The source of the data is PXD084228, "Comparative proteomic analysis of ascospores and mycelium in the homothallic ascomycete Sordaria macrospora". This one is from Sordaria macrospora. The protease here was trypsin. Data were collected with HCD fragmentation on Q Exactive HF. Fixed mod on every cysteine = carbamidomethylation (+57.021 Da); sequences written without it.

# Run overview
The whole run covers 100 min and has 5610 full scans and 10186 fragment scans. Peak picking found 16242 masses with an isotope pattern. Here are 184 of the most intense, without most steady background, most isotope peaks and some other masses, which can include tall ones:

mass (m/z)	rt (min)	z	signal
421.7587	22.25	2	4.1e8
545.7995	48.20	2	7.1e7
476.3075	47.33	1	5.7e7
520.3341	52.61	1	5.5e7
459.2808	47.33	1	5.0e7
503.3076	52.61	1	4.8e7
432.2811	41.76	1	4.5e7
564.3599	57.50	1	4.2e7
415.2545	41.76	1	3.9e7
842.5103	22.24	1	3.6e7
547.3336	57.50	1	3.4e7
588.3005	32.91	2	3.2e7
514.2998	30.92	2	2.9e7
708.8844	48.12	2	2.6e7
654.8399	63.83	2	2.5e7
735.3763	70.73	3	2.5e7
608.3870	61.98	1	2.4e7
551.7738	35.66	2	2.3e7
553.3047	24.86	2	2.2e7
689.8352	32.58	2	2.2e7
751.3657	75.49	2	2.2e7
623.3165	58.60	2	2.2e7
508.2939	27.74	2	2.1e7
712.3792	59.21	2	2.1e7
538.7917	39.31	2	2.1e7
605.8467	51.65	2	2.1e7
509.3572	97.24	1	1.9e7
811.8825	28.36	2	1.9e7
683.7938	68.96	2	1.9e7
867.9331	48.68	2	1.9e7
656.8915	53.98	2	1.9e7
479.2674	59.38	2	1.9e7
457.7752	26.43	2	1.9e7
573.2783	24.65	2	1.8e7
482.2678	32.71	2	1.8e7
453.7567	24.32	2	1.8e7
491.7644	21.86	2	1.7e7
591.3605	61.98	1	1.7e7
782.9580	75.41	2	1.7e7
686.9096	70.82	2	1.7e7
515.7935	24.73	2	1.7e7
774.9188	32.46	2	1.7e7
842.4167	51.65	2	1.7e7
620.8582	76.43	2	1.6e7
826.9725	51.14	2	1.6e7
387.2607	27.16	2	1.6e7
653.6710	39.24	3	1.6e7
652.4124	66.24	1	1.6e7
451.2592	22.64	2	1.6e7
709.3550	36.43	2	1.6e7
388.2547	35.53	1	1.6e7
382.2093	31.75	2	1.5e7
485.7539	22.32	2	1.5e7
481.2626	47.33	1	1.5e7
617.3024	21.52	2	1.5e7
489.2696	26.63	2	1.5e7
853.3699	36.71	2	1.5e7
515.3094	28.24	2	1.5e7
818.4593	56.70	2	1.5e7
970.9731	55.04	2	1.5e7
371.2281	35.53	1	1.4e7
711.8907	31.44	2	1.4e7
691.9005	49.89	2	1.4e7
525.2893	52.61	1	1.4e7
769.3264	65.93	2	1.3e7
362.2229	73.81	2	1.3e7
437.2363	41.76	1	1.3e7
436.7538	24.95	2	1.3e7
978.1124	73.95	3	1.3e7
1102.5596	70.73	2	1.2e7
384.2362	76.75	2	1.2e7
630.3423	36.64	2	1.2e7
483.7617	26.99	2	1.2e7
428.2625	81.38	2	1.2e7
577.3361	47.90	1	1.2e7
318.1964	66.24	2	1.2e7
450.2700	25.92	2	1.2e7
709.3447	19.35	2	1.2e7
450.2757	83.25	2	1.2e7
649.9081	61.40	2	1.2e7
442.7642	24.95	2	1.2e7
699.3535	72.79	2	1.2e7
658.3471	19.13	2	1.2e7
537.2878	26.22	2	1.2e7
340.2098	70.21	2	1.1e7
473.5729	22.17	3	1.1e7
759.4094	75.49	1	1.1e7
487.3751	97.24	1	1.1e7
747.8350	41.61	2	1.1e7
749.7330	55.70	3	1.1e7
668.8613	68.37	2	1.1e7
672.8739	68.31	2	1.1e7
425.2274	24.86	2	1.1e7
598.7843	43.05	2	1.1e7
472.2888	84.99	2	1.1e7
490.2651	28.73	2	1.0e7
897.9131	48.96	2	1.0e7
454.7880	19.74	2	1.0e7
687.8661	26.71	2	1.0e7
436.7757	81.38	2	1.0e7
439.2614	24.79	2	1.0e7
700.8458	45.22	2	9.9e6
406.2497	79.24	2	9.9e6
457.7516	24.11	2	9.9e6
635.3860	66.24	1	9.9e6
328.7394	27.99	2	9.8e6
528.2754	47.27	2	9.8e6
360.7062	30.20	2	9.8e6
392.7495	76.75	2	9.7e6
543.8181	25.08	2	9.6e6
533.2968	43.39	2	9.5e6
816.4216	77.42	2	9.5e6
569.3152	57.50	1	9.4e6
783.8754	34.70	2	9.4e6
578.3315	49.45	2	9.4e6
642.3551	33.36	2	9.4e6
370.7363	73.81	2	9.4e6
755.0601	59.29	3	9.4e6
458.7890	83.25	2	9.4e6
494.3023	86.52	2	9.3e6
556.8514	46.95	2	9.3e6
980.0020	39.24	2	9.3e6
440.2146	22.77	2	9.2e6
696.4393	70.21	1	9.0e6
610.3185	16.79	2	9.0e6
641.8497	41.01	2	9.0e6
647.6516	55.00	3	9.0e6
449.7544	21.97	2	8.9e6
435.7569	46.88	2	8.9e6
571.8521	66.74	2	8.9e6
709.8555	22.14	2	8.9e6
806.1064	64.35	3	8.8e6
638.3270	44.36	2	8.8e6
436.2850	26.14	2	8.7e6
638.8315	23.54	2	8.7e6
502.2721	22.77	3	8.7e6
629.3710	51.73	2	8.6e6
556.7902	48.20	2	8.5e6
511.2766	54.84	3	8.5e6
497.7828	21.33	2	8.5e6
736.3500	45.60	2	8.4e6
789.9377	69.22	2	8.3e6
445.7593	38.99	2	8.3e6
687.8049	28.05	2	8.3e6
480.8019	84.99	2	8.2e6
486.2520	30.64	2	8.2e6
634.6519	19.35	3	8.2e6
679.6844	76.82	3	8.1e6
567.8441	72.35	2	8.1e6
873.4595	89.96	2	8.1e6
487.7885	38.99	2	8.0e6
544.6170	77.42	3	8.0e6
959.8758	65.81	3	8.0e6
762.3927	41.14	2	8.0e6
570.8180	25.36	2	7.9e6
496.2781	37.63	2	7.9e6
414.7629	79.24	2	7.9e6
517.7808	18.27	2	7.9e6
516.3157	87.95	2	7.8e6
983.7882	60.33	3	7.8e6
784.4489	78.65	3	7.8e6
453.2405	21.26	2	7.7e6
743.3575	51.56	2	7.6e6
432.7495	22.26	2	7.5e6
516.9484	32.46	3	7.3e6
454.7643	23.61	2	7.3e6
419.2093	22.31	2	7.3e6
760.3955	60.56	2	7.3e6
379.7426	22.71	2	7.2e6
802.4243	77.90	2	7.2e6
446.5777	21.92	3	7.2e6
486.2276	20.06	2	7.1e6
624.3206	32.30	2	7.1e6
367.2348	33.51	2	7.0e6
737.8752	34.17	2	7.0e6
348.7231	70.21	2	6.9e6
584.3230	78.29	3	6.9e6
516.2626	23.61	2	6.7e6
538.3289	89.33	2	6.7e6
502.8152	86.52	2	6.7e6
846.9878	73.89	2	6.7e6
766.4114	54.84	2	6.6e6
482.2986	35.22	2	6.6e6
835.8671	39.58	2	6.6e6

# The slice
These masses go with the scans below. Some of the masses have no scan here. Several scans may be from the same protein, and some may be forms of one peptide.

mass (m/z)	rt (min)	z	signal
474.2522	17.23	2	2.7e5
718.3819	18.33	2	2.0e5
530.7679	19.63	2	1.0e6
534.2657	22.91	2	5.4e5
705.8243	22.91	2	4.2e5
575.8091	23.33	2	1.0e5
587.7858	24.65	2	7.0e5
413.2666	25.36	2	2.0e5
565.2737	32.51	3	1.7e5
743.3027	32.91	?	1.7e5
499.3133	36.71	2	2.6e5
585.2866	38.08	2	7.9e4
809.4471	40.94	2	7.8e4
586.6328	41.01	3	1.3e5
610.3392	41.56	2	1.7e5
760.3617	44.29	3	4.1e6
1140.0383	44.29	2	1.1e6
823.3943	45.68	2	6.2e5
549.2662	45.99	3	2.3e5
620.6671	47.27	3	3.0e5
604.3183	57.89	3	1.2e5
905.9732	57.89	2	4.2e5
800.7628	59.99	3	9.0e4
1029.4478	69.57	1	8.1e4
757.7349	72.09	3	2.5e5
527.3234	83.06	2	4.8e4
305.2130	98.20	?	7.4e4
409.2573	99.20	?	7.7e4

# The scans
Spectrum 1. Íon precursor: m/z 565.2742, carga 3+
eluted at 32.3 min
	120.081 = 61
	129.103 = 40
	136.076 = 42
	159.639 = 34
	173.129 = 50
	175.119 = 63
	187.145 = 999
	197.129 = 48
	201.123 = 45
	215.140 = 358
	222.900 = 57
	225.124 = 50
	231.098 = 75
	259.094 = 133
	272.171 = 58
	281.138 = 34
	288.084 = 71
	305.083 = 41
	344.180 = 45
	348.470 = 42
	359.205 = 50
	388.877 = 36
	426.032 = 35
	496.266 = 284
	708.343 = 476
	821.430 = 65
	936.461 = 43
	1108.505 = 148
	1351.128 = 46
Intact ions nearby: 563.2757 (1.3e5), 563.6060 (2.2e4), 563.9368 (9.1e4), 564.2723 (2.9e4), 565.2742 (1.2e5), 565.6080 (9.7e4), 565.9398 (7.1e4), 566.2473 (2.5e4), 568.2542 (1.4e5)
Interpreted peaks:
| m/z | ion |
|---|---|
| 175.119 | y1 |
| 187.145 | a2 |
| 197.129 | b2-H2O |
| 215.140 | b2 |
| 231.098 | int(EE-CO) |
| 259.094 | int(EE) |
| 272.171 | y2 |
| 288.084 | int(GDD) |
| 344.180 | b3 |
| 359.205 | y3 |
| 496.266 | y4 |
| 708.343 | y6 |
| 821.430 | y7 |
| 936.461 | y8 |
| 1108.505 | y10 |
Likeliest peptide: TLEEIGDDLPDHSPR (0.99)

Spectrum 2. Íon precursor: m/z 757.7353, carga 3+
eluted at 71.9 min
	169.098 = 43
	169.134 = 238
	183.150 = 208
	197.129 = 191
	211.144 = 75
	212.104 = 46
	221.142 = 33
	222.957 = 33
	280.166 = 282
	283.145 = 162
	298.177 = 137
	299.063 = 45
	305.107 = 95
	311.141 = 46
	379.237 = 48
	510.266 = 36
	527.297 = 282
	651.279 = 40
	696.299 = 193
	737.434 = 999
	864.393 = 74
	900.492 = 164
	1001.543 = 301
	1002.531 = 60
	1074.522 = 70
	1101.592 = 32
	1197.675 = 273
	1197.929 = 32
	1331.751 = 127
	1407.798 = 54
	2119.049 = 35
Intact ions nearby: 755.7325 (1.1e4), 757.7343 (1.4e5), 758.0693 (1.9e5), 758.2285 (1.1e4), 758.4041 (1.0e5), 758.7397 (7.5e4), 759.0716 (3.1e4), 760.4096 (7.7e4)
Interpreted peaks:
| m/z | ion |
|---|---|
| 169.098 | int(PA) |
| 169.134 | int(PV-CO) |
| 183.150 | int(PI-CO) |
| 197.129 | int(PV) |
| 211.144 | int(PI) |
| 212.104 | int(NP) |
| 280.166 | int(PVT-H2O) |
| 283.145 | a2 |
| 298.177 | int(PVT) |
| 311.141 | b2 |
| 379.237 | int(PAPI) |
| 510.266 | y5-NH3 |
| 527.297 | y5 |
| 696.299 | b6 |
| 737.434 | y7 |
| 864.393 | b8 |
| 900.492 | y8 |
| 1001.543 | y9 |
| 1074.522 | b10 |
| 1197.675 | y11 |
| 1407.798 | y13 |
Likeliest peptide: YFGDVNPAPIPVTYPIPTGPR (0.90)

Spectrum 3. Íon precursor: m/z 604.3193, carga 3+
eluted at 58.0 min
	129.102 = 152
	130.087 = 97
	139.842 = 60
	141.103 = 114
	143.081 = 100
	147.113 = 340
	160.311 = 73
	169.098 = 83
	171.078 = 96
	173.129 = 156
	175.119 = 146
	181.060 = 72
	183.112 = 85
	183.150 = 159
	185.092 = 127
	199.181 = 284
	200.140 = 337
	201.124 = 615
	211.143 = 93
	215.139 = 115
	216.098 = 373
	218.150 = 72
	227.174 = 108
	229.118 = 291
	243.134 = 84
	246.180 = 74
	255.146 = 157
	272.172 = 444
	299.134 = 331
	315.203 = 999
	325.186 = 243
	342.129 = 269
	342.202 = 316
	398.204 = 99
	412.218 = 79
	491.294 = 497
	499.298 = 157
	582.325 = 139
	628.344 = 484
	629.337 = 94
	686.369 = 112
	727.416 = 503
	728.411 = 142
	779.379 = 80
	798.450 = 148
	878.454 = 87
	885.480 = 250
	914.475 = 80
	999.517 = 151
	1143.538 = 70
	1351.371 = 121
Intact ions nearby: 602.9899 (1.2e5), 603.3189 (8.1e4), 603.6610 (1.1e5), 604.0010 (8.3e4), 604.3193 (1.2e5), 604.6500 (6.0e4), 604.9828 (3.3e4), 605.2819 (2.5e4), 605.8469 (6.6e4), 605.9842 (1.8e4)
Interpreted peaks:
| m/z | ion |
|---|---|
| 129.102 | y1-H2O |
| 130.087 | y1-NH3 |
| 147.113 | y1 |
| 199.181 | a2 |
| 200.140 | y2-H2O |
| 201.124 | y2-NH3 |
| 218.150 | y2 |
| 227.174 | b2 |
| 315.203 | y3 |
| 342.129 | int(PED) |
| 342.202 | b3 |
| 686.369 | y6 |
| 914.475 | y8 |
Likeliest peptide: IIDIESPEDLEEIPAK (0.90)
Looks chimeric with: NTTVLAPLNSAVENLPR [z=3] - y1 175.119, b2 216.098, y2 272.172, y4 499.298, y5 628.344, y7 798.450, y8 885.480, y9 999.517

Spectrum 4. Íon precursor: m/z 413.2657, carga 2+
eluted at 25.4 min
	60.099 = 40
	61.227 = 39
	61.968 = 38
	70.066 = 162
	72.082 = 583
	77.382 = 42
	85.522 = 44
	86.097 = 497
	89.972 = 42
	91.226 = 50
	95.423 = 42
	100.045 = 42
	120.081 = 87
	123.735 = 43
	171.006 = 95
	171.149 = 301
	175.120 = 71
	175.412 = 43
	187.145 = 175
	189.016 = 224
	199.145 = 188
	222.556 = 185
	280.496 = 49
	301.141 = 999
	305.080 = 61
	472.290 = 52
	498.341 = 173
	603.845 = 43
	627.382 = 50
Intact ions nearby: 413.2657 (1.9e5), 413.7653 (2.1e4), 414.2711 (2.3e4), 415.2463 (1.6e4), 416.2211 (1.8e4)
Interpreted peaks:
| m/z | ion |
|---|---|
| 70.066 | immonium P |
| 72.082 | immonium V |
| 86.097 | immonium L/I |
| 171.149 | a2 |
| 175.120 | y1 |
| 199.145 | b2 |
| 498.341 | y4 |
| 627.382 | y5 |
Likeliest peptide: VVEPLLR (0.90)

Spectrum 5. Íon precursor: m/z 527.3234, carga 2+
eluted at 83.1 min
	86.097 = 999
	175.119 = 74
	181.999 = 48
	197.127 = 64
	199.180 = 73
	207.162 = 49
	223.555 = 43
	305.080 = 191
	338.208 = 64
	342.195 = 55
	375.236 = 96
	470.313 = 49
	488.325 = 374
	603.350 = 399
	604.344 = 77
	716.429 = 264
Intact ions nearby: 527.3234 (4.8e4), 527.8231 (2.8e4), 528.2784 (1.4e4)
Interpreted peaks:
| m/z | ion |
|---|---|
| 86.097 | immonium L/I |
| 175.119 | y1 |
| 197.127 | a2 |
| 338.208 | b3 |
| 375.236 | y3 |
| 470.313 | y4-H2O |
| 488.325 | y4 |
| 603.350 | y5 |
| 716.429 | y6 |
Likeliest peptide: (-17.03)-QIILDLVTR (0.90)

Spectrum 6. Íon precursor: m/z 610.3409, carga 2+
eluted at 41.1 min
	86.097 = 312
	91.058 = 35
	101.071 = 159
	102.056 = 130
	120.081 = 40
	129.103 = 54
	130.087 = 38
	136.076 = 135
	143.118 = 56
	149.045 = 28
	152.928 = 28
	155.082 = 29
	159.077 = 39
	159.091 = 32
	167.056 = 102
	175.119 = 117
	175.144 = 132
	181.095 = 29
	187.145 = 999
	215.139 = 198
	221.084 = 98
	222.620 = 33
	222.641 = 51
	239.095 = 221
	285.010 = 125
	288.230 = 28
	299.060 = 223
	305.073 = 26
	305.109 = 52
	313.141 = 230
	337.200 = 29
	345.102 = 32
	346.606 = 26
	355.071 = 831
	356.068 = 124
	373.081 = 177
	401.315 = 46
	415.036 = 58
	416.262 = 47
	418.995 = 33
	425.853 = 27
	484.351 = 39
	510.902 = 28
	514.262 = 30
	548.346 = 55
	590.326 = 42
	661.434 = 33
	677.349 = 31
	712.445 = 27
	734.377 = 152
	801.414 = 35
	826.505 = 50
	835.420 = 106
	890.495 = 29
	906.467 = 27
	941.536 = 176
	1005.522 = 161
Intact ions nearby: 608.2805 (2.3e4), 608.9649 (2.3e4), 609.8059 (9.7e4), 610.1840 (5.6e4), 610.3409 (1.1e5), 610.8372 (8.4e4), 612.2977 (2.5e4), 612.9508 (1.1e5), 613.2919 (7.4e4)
Interpreted peaks: none made
Likeliest peptide: no reliable match

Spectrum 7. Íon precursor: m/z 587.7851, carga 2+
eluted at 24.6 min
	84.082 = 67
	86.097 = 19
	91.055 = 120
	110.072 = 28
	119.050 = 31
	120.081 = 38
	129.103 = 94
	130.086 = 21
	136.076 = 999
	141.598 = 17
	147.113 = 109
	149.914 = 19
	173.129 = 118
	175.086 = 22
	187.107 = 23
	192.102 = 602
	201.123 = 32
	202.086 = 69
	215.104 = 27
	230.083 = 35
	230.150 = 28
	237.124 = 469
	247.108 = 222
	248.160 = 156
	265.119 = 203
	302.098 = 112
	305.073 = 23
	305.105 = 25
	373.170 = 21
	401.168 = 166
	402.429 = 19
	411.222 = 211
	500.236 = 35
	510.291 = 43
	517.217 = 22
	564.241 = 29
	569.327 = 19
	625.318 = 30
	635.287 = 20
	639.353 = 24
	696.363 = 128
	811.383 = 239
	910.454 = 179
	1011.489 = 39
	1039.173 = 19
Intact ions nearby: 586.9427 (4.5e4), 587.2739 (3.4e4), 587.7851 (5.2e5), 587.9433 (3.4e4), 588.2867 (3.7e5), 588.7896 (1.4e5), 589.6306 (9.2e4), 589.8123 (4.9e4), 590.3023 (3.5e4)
Interpreted peaks:
| m/z | ion |
|---|---|
| 84.082 | immonium K-NH3 |
| 129.103 | y1-H2O |
| 130.086 | y1-NH3 |
| 136.076 | immonium Y |
| 147.113 | y1 |
| 173.129 | int(TV-CO) |
| 187.107 | int(VD-CO) |
| 201.123 | int(TV) |
| 215.104 | int(VD) |
| 230.150 | y2-H2O |
| 237.124 | a2 |
| 247.108 | b2-H2O |
| 248.160 | y2 |
| 265.119 | b2 |
| 302.098 | int(DAD) |
| 401.168 | int(VDAD) |
| 411.222 | y3 |
| 510.291 | y4 |
| 625.318 | y5 |
| 696.363 | y6 |
| 811.383 | y7 |
| 910.454 | y8 |
| 1011.489 | y9 |
Likeliest peptide: YTVDADVYTK (0.99)

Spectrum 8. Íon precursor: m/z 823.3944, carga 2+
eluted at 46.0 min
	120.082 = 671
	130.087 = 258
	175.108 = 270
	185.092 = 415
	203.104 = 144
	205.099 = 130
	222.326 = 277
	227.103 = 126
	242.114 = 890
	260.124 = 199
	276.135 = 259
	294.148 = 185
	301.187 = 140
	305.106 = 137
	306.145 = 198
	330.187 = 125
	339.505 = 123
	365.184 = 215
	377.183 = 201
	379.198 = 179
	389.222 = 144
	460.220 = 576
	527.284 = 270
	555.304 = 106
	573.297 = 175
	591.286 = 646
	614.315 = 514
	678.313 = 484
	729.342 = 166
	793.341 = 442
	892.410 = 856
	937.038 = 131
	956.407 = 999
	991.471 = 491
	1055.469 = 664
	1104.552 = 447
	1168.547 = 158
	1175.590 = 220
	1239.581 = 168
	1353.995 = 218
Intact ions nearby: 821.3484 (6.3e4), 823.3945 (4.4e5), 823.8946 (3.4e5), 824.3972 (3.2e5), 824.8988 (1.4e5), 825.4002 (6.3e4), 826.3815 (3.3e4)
Interpreted peaks:
| m/z | ion |
|---|---|
| 120.082 | immonium F |
| 130.087 | y1-NH3 |
| 175.108 | a2 |
| 185.092 | b2-H2O |
| 203.104 | b2 |
| 205.099 | int(GF) |
| 227.103 | int(PE) |
| 242.114 | b3-H2O |
| 260.124 | b3 |
| 276.135 | int(GFA) |
| 294.148 | y2 |
| 301.187 | y3-CH4SO |
| 306.145 | int(TGF) |
| 365.184 | y3 |
| 377.183 | int(TGFA) |
| 460.220 | b5-H2O |
| 527.284 | y5-CH4SO |
| 573.297 | b6-H2O |
| 591.286 | y5 |
| 614.315 | y6-CH4SO |
| 678.313 | y6 |
| 729.342 | y7-CH4SO |
| 793.341 | y7 |
| 892.410 | y8-CH4SO |
| 956.407 | y8 |
| 991.471 | y9-CH4SO |
| 1055.469 | y9 |
| 1104.552 | y10-CH4SO |
| 1168.547 | y10 |
| 1175.590 | y11-CH4SO |
| 1239.581 | y11 |
Likeliest peptide: TTGFALVYDSPEAM(+15.99)K (0.99)

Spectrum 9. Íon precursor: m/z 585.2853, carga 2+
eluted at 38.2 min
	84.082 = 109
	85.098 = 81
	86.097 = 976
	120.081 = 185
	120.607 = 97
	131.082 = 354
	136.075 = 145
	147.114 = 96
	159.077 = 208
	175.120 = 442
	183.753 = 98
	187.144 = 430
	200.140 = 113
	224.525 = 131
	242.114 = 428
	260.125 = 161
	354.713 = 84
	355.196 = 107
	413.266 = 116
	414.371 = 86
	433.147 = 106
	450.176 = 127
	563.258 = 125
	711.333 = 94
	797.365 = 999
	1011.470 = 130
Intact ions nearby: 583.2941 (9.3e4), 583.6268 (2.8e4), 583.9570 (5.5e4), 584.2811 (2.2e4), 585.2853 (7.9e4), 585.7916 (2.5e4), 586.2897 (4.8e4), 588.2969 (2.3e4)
Interpreted peaks:
| m/z | ion |
|---|---|
| 86.097 | immonium L/I |
| 120.081 | immonium F |
| 131.082 | a2 |
| 159.077 | b2 |
| 175.120 | y1 |
| 242.114 | b3-H2O |
| 260.125 | b3 |
| 355.196 | b4-H2O |
| 433.147 | y3-NH3 |
| 450.176 | y3 |
| 563.258 | y4 |
| 797.365 | y6 |
Likeliest peptide: SATISFLCDR (0.99)

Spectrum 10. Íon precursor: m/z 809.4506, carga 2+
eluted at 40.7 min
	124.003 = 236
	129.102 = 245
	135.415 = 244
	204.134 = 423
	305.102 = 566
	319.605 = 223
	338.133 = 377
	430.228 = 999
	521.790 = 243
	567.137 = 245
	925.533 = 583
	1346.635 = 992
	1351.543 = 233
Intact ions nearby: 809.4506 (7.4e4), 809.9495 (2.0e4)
Interpreted peaks:
| m/z | ion |
|---|---|
| 129.102 | y1-H2O |
| 204.134 | y2 |
| 338.133 | b3 |
| 430.228 | y4 |
| 925.533 | y9 |
Likeliest peptide: (-17.03)-QPELNKPVVLSPEGK (0.90)

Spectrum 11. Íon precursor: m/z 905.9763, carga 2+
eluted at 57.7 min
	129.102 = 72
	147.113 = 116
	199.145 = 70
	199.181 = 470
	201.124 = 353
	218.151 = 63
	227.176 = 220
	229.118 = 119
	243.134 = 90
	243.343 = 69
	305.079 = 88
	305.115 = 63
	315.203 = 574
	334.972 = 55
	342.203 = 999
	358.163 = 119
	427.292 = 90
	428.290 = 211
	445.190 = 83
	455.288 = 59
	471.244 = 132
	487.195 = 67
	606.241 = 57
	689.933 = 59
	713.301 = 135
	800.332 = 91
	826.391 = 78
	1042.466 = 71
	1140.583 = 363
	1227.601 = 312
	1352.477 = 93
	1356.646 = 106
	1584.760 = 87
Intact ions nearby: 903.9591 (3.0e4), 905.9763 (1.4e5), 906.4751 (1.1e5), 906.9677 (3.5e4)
The same neutral mass as scan 3, at another charge and at about the same time. The peaks in common include scan 3's b2, b3, y1, y2 and y3.
Interpreted peaks:
| m/z | ion |
|---|---|
| 129.102 | y1-H2O |
| 147.113 | y1 |
| 199.181 | a2 |
| 201.124 | y2-NH3 |
| 218.151 | y2 |
| 227.176 | b2 |
| 229.118 | int(ID) |
| 243.134 | int(IE) |
| 315.203 | y3 |
| 342.203 | b3 |
| 358.163 | int(DIE) |
| 427.292 | a4 |
| 428.290 | y4 |
| 455.288 | b4 |
| 471.244 | int(IDIE) |
| 713.301 | int(PEDLEE) |
| 1140.583 | y10 |
| 1227.601 | y11 |
| 1356.646 | y12 |
| 1584.760 | y14 |
Likeliest peptide: IIDIESPEDLEEIPAK (0.99)

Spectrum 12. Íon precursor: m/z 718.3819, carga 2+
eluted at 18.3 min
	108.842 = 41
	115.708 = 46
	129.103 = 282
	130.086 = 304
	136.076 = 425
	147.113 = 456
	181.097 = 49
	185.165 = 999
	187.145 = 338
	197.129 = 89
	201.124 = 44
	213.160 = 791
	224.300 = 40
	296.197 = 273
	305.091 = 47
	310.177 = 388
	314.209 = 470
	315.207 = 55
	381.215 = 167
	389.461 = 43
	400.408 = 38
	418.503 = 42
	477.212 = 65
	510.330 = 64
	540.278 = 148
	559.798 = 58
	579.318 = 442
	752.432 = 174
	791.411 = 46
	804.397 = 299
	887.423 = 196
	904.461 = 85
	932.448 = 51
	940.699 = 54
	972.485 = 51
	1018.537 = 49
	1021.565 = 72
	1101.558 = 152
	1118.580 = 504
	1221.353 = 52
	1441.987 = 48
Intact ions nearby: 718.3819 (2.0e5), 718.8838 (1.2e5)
Interpreted peaks: none made
Likeliest peptide: no peptide assigned

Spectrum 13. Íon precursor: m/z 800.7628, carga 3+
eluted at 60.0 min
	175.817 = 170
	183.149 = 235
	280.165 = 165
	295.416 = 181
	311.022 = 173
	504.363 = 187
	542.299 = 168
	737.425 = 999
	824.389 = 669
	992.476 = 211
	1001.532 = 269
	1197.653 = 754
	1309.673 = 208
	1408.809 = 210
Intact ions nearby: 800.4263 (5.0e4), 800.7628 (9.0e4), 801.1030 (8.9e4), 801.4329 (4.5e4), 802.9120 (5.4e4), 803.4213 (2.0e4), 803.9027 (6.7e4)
Interpreted peaks:
| m/z | ion |
|---|---|
| 737.425 | y7 |
| 824.389 | b7 |
| 992.476 | b9 |
| 1001.532 | y9 |
| 1197.653 | y11 |
Likeliest peptide: KYFGDVNPAPIPVTYPIPTGPR as its M+1 isotope (0.60); alternatively other (0.40)

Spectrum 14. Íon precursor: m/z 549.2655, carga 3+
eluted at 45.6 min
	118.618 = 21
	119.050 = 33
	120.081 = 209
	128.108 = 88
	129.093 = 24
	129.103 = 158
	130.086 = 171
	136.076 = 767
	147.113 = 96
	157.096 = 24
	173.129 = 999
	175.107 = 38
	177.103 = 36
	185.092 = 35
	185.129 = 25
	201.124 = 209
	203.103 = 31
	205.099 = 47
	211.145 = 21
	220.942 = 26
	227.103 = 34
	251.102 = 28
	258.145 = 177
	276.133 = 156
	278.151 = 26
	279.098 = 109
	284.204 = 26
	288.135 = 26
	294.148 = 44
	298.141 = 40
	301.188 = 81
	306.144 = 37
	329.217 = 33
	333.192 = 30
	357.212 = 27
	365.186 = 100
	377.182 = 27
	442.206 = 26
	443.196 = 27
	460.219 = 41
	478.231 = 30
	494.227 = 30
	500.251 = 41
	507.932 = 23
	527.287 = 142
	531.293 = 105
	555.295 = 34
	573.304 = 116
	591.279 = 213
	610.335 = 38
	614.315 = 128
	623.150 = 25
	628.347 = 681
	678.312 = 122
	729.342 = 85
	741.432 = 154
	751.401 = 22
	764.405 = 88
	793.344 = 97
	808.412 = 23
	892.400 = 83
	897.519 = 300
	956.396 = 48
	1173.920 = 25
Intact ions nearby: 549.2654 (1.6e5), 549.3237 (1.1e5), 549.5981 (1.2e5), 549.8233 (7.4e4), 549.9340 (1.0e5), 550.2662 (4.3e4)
The same neutral mass as scan 8, at another charge and at about the same time. The peaks in common include scan 8's b2, y2, y3, y5, y6, y7 and y8.
Interpreted peaks:
| m/z | ion |
|---|---|
| 120.081 | immonium F |
| 129.103 | y1-H2O |
| 130.086 | y1-NH3 |
| 136.076 | immonium Y |
| 147.113 | y1 |
| 175.107 | a2 |
| 185.092 | b2-H2O |
| 203.103 | b2 |
| 276.133 | int(GFA) |
| 288.135 | int(TGF-H2O) |
| 294.148 | y2 |
| 298.141 | int(PEA) |
| 301.188 | y3-CH4SO |
| 306.144 | int(TGF) |
| 365.186 | y3 |
| 377.182 | int(TGFA) |
| 460.219 | b5-H2O |
| 478.231 | b5 |
| 494.227 | y4 |
| 573.304 | b6-H2O |
| 591.279 | y5 |
| 614.315 | y6-CH4SO |
| 678.312 | y6 |
| 729.342 | y7-CH4SO |
| 793.344 | y7 |
| 892.400 | y8-CH4SO |
| 956.396 | y8 |
Likeliest peptide: TTGFALVYDSPEAM(+15.99)K (0.99)

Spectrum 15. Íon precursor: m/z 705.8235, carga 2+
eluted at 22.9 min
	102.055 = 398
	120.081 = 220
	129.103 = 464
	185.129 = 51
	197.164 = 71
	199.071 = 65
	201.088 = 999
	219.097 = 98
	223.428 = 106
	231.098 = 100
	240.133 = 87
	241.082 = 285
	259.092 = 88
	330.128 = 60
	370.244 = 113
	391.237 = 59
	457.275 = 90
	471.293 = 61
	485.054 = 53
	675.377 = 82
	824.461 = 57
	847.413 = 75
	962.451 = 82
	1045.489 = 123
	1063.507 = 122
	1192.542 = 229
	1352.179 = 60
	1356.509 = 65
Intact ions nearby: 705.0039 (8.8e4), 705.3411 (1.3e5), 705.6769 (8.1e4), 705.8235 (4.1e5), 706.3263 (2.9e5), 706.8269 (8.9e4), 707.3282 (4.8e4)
Interpreted peaks:
| m/z | ion |
|---|---|
| 102.055 | immonium E |
| 120.081 | immonium F |
| 201.088 | y2-H2O |
| 219.097 | y2 |
| 231.098 | int(TE) |
| 240.133 | b2-NH3 |
| 241.082 | int(EE-H2O) |
| 259.092 | int(EE) |
| 330.128 | y3-H2O |
| 370.244 | b3 |
| 471.293 | b4 |
| 675.377 | b6 |
| 962.451 | b9 |
| 1045.489 | b10-H2O |
| 1063.507 | b10 |
| 1192.542 | b11 |
Likeliest peptide: KQLTGFGDDTEEA (0.99)

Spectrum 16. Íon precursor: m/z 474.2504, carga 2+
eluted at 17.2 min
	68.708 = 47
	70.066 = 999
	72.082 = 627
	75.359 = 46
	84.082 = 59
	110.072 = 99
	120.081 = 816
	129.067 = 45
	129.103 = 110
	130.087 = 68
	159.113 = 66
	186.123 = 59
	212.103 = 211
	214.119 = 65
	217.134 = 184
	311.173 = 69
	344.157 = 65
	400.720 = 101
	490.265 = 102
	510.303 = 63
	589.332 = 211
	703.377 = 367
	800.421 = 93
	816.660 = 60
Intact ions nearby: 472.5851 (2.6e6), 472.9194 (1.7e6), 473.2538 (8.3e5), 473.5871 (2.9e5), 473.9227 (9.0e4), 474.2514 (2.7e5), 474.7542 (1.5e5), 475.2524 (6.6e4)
Interpreted peaks:
| m/z | ion |
|---|---|
| 70.066 | immonium P |
| 72.082 | immonium V |
| 84.082 | immonium K-NH3 |
| 120.081 | immonium F |
| 129.103 | y1-H2O |
| 130.087 | y1-NH3 |
| 186.123 | int(NV-CO) |
| 212.103 | int(PN) |
| 214.119 | int(NV) |
| 217.134 | a2 |
| 311.173 | int(PNV) |
| 344.157 | int(NQT) |
| 400.720 | y7++ |
| 490.265 | y4 |
| 589.332 | y5 |
| 703.377 | y6 |
| 800.421 | y7 |
Likeliest peptide: FPNVNQTK (0.98)

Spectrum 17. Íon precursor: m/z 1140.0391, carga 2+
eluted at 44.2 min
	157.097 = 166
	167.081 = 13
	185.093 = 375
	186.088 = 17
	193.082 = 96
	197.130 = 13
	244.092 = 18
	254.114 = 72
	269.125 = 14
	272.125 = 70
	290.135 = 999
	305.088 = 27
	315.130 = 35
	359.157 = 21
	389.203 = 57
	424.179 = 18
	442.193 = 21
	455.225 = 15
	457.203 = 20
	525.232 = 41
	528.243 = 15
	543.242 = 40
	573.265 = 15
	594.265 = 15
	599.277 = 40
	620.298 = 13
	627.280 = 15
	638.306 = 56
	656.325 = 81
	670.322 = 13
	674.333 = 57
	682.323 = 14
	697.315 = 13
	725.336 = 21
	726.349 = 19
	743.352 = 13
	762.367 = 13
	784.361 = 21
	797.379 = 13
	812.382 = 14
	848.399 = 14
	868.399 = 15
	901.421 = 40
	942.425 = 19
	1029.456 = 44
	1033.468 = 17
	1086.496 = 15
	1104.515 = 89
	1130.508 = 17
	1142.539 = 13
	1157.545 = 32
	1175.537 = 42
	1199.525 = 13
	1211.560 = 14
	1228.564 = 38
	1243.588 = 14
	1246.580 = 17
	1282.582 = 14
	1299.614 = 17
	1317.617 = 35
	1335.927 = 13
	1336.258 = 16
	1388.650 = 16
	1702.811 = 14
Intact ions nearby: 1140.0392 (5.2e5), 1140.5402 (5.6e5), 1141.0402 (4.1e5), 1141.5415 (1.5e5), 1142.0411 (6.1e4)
Interpreted peaks:
| m/z | ion |
|---|---|
| 157.097 | int(PS-CO) |
| 167.081 | int(PS-H2O) |
| 185.093 | int(PS) |
| 186.088 | int(AN) |
| 193.082 | y2 |
| 197.130 | int(VP) |
| 244.092 | int(EN) |
| 272.125 | y3-H2O |
| 290.135 | y3 |
| 315.130 | int(AEN) |
| 359.157 | b4 |
| 389.203 | y4 |
| 442.193 | b5-H2O |
| 543.242 | b6-H2O |
| 656.325 | b7-H2O |
| 674.333 | b7 |
| 743.352 | b8-H2O |
| 762.367 | y8 |
| 848.399 | b9 |
| 901.421 | b10-H2O |
| 1033.468 | b11 |
| 1086.496 | b12-H2O |
| 1104.515 | b12 |
| 1157.545 | b13-H2O |
| 1175.537 | b13 |
| 1228.564 | b14-H2O |
| 1246.580 | b14 |
| 1299.614 | b15-H2O |
| 1317.617 | b15 |
| 1388.650 | b16 |
| 1702.811 | b19 |
Likeliest peptide: AGETTTLSSANAAAAAENATSVPSS (0.99)

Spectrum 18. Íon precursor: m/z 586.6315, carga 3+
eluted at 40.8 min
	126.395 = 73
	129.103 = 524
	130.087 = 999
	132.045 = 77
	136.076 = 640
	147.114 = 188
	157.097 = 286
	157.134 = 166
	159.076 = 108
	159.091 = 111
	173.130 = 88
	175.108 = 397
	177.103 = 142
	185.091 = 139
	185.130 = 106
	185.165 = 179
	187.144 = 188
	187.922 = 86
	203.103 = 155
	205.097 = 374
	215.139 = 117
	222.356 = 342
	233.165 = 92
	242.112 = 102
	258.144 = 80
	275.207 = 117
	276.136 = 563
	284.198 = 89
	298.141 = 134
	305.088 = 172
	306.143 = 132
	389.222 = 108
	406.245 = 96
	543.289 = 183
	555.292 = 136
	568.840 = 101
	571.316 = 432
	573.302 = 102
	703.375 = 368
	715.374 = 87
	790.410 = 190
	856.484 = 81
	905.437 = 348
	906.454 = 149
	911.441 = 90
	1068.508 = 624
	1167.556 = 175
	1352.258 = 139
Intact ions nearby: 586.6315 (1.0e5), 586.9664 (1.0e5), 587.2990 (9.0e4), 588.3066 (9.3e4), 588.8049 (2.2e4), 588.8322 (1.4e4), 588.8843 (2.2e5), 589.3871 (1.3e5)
Relative to scan 14, the neutral mass is about 112.10 Da heavier. The peaks in common include scan 14's b2 and y1. Moved by the same mass: scan 14's y2 to 406.245 (y3 here), y5 to 703.375 (y6 here), y6 to 790.410 (y7 here), y7 to 905.437 (y8 here), y8 to 1068.508 (y9 here).
Interpreted peaks:
| m/z | ion |
|---|---|
| 129.103 | y1-H2O |
| 130.087 | y1-NH3 |
| 136.076 | immonium Y |
| 147.114 | y1 |
| 157.134 | int(AL-CO) |
| 159.076 | int(TG) |
| 175.108 | a2 |
| 177.103 | int(GF-CO) |
| 185.091 | b2-H2O |
| 185.130 | int(AL) |
| 203.103 | b2 |
| 205.097 | int(GF) |
| 242.112 | b3-H2O |
| 275.207 | y2 |
| 276.136 | int(GFA) |
| 284.198 | int(ALV) |
| 298.141 | int(PEA) |
| 306.143 | int(TGF) |
| 389.222 | y3-NH3 |
| 406.245 | y3 |
| 573.302 | b6-H2O |
| 703.375 | y6 |
| 790.410 | y7 |
| 905.437 | y8 |
| 1068.508 | y9 |
| 1167.556 | y10 |
Likeliest peptide: TTGFALVYDSPEAMKK (0.99)

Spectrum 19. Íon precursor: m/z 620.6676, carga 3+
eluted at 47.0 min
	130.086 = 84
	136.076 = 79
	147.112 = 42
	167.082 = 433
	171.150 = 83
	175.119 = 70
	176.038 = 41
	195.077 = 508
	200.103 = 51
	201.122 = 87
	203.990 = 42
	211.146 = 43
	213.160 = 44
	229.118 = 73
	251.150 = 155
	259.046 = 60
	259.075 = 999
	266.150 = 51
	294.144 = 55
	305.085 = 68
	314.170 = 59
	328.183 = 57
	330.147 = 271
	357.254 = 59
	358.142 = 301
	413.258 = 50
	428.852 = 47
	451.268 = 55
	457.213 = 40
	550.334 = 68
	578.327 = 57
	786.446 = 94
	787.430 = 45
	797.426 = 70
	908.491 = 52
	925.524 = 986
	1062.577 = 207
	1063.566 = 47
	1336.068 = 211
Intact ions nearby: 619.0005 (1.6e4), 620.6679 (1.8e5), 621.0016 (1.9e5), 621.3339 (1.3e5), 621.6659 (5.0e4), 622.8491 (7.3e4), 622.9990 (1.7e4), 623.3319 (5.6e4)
Interpreted peaks:
| m/z | ion |
|---|---|
| 130.086 | y1-NH3 |
| 147.112 | y1 |
| 195.077 | b2-CH4SO |
| 201.122 | int(IS) |
| 229.118 | int(DI) |
| 251.150 | int(LH) |
| 259.075 | b2 |
| 294.144 | b3-CH4SO |
| 314.170 | int(VVD) |
| 330.147 | a3 |
| 358.142 | b3 |
| 457.213 | b4 |
| 908.491 | y8-NH3 |
| 925.524 | y8 |
| 1062.577 | y9 |
Likeliest peptide: (-17.03)-QM(+15.99)VVDILHPNRPNISK (0.90)

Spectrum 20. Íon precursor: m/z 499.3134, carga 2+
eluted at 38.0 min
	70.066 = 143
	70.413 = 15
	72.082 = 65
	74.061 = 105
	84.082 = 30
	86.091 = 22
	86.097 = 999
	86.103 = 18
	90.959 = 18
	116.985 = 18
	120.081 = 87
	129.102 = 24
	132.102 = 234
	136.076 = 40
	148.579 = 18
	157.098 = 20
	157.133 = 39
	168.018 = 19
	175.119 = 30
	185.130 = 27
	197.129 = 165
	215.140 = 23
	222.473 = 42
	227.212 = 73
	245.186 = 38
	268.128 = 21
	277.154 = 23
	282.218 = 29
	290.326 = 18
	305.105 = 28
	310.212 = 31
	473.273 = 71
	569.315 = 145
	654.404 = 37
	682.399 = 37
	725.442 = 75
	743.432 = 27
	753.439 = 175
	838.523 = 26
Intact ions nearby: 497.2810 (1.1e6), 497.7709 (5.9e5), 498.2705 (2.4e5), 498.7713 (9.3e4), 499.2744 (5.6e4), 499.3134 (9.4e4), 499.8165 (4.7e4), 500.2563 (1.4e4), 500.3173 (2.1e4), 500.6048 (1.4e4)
Interpreted peaks: none made
Likeliest peptide: unknown

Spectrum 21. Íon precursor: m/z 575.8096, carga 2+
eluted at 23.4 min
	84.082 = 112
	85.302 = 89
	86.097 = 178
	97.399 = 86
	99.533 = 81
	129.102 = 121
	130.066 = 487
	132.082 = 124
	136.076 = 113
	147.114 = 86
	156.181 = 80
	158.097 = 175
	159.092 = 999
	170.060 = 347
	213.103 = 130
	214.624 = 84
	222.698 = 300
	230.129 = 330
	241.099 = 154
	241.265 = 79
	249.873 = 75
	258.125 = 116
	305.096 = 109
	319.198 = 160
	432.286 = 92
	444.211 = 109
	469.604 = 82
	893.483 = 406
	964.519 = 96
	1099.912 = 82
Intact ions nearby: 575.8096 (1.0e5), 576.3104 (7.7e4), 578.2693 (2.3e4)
Interpreted peaks:
| m/z | ion |
|---|---|
| 84.082 | immonium K-NH3 |
| 86.097 | immonium L/I |
| 129.102 | y1-H2O |
| 147.114 | y1 |
| 159.092 | immonium W |
| 230.129 | a2 |
| 258.125 | b2 |
| 319.198 | y3 |
| 432.286 | y4 |
| 893.483 | y9 |
| 964.519 | y10 |
Likeliest peptide: WASSTSVITAK (0.99)

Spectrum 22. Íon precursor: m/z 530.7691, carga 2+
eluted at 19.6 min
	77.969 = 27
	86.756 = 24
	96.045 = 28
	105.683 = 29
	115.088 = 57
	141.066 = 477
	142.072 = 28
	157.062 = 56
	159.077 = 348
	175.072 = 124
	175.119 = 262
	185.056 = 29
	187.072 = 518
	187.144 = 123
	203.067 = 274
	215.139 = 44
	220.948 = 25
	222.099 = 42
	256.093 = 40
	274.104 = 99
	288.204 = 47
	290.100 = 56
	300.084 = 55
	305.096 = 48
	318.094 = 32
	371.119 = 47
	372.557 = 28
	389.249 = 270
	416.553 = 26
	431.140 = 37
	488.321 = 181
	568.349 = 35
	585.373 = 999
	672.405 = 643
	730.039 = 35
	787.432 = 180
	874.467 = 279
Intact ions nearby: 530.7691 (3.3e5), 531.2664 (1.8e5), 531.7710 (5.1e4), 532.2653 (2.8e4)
Interpreted peaks:
| m/z | ion |
|---|---|
| 159.077 | a2 |
| 175.072 | int(DS-CO) |
| 175.119 | y1 |
| 185.056 | int(DS-H2O) |
| 187.072 | b2 |
| 187.144 | int(TL-CO) |
| 203.067 | int(DS) |
| 215.139 | int(TL) |
| 256.093 | b3-H2O |
| 274.104 | b3 |
| 288.204 | y2 |
| 290.100 | int(SDS) |
| 300.084 | int(DSD-H2O) |
| 318.094 | int(DSD) |
| 371.119 | b4-H2O |
| 389.249 | y3 |
| 488.321 | y4 |
| 568.349 | y5-NH3 |
| 585.373 | y5 |
| 672.405 | y6 |
| 787.432 | y7 |
| 874.467 | y8 |
Likeliest peptide: ADSDSPVTLR (0.99)

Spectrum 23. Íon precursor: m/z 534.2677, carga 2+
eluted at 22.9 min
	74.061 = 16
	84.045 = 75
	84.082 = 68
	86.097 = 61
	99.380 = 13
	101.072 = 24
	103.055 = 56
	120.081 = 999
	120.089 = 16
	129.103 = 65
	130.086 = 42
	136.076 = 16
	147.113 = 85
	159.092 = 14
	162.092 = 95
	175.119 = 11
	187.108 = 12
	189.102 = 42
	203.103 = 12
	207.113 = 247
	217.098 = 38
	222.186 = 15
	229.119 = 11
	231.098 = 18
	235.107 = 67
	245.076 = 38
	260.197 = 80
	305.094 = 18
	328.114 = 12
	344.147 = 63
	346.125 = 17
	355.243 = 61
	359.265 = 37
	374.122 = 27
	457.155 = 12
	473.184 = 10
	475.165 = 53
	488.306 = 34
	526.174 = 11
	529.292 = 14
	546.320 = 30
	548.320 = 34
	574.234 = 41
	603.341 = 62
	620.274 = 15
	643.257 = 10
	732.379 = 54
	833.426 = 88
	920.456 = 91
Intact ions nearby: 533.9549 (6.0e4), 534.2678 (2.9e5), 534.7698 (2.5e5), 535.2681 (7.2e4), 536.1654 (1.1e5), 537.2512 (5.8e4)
Interpreted peaks:
| m/z | ion |
|---|---|
| 74.061 | immonium T |
| 84.045 | immonium E-H2O |
| 84.082 | immonium K-NH3 |
| 86.097 | immonium L/I |
| 120.081 | immonium F |
| 129.103 | y1-H2O |
| 130.086 | y1-NH3 |
| 147.113 | y1 |
| 203.103 | int(TE-CO) |
| 207.113 | a2 |
| 217.098 | b2-H2O |
| 229.119 | int(EV) |
| 231.098 | int(TE) |
| 235.107 | b2 |
| 245.076 | int(ED) |
| 260.197 | y2 |
| 328.114 | int(TED-H2O) |
| 344.147 | int(DEV) |
| 346.125 | int(TED) |
| 359.265 | y3 |
| 374.122 | int(EDE) |
| 475.165 | int(TEDE) |
| 488.306 | y4 |
| 603.341 | y5 |
| 732.379 | y6 |
| 833.426 | y7 |
| 920.456 | y8 |
Likeliest peptide: FSTEDEVIK (0.99)

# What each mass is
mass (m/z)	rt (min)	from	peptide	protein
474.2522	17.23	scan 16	FPNVNQTK	Cytochrome c oxidase subunit 12, mitochondrial (A0A8S8ZR69)
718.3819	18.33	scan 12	no label	-
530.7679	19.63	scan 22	ADSDSPVTLR	40S ribosomal protein S24 (A0A8S8ZZP5)
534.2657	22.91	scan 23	FSTEDEVIK	Aldehyde dehydrogenase (A0A8S8ZEQ2)
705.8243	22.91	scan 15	KQLTGFGDDTEEA	NADH-ubiquinone oxidoreductase 9.5 kDa subunit (A0A8S8ZW37)
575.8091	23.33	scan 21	WASSTSVITAK	Cyclin-dependent protein kinase regulator pho80 (A0A8S8ZUS1)
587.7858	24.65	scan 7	YTVDADVYTK	Phosphatidylglycerol/phosphatidylinositol transfer protein (A0A8S9A4E4)
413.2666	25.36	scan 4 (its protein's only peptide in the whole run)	VVEPLLR	Thioredoxin domain-containing protein (A0A8S8ZR00) (rests on one peptide)
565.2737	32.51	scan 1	TLEEIGDDLPDHSPR	ADF-H domain-containing protein (A0A8S8ZI40)
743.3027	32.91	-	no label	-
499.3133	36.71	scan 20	no label	-
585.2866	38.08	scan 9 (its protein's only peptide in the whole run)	SATISFLCDR	MRH domain-containing protein (A0A8S8ZPZ9) (rests on one peptide)
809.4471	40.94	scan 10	(-17.03)-QPELNKPVVLSPEGK	Cyclin-dependent protein kinase regulator pho80 (A0A8S8ZUS1)
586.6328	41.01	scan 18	TTGFALVYDSPEAMKK	40S ribosomal protein S24 (A0A8S8ZZP5)
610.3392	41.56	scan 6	no label	-
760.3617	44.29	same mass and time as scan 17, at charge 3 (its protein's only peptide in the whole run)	AGETTTLSSANAAAAAENATSVPSS	Uncharacterized protein (A0A8S8ZLB3) (rests on one peptide)
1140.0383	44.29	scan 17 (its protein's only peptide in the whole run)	AGETTTLSSANAAAAAENATSVPSS	Uncharacterized protein (A0A8S8ZLB3) (rests on one peptide)
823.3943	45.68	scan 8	TTGFALVYDSPEAM(+15.99)K	40S ribosomal protein S24 (A0A8S8ZZP5)
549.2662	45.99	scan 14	TTGFALVYDSPEAM(+15.99)K	40S ribosomal protein S24 (A0A8S8ZZP5)
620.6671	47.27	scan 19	(-17.03)-QM(+15.99)VVDILHPNRPNISK	40S ribosomal protein S24 (A0A8S8ZZP5)
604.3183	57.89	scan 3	IIDIESPEDLEEIPAK	ADF-H domain-containing protein (A0A8S8ZI40)
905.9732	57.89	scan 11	IIDIESPEDLEEIPAK	ADF-H domain-containing protein (A0A8S8ZI40)
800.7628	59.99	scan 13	KYFGDVNPAPIPVTYPIPTGPR as its M+1 isotope (uncertain)	NADH-ubiquinone oxidoreductase 9.5 kDa subunit (A0A8S8ZW37), if the peptide is right
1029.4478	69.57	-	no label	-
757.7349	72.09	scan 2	YFGDVNPAPIPVTYPIPTGPR	NADH-ubiquinone oxidoreductase 9.5 kDa subunit (A0A8S8ZW37)
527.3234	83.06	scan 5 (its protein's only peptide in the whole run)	(-17.03)-QIILDLVTR	alpha-glucosidase (A0A8S8ZKS2) (rests on one peptide)
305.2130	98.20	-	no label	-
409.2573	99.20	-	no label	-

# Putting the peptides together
- Scans 1, 3 and 11: 2 peptides of ADF-H domain-containing protein (SMACR_09273, A0A8S8ZI40). These scans cover residues 56-70 and 123-138 of its 142 residues.
- Scans 2 and 15: 2 peptides of NADH-ubiquinone oxidoreductase 9.5 kDa subunit (SMACR_01349, A0A8S8ZW37). These scans cover residues 49-82 of its 82 residues. Scan 13 may belong here too.
- Scans 8, 14, 18, 19 and 22: 4 peptides of 40S ribosomal protein S24 (SMACR_06911, A0A8S8ZZP5). These scans cover residues 2-11, 25-40 and 72-87 of its 136 residues.
- Scans 10 and 21: 2 peptides of Cyclin-dependent protein kinase regulator pho80 (SMACR_02427, A0A8S8ZUS1). These scans cover residues 90-100 and 160-174 of its 206 residues.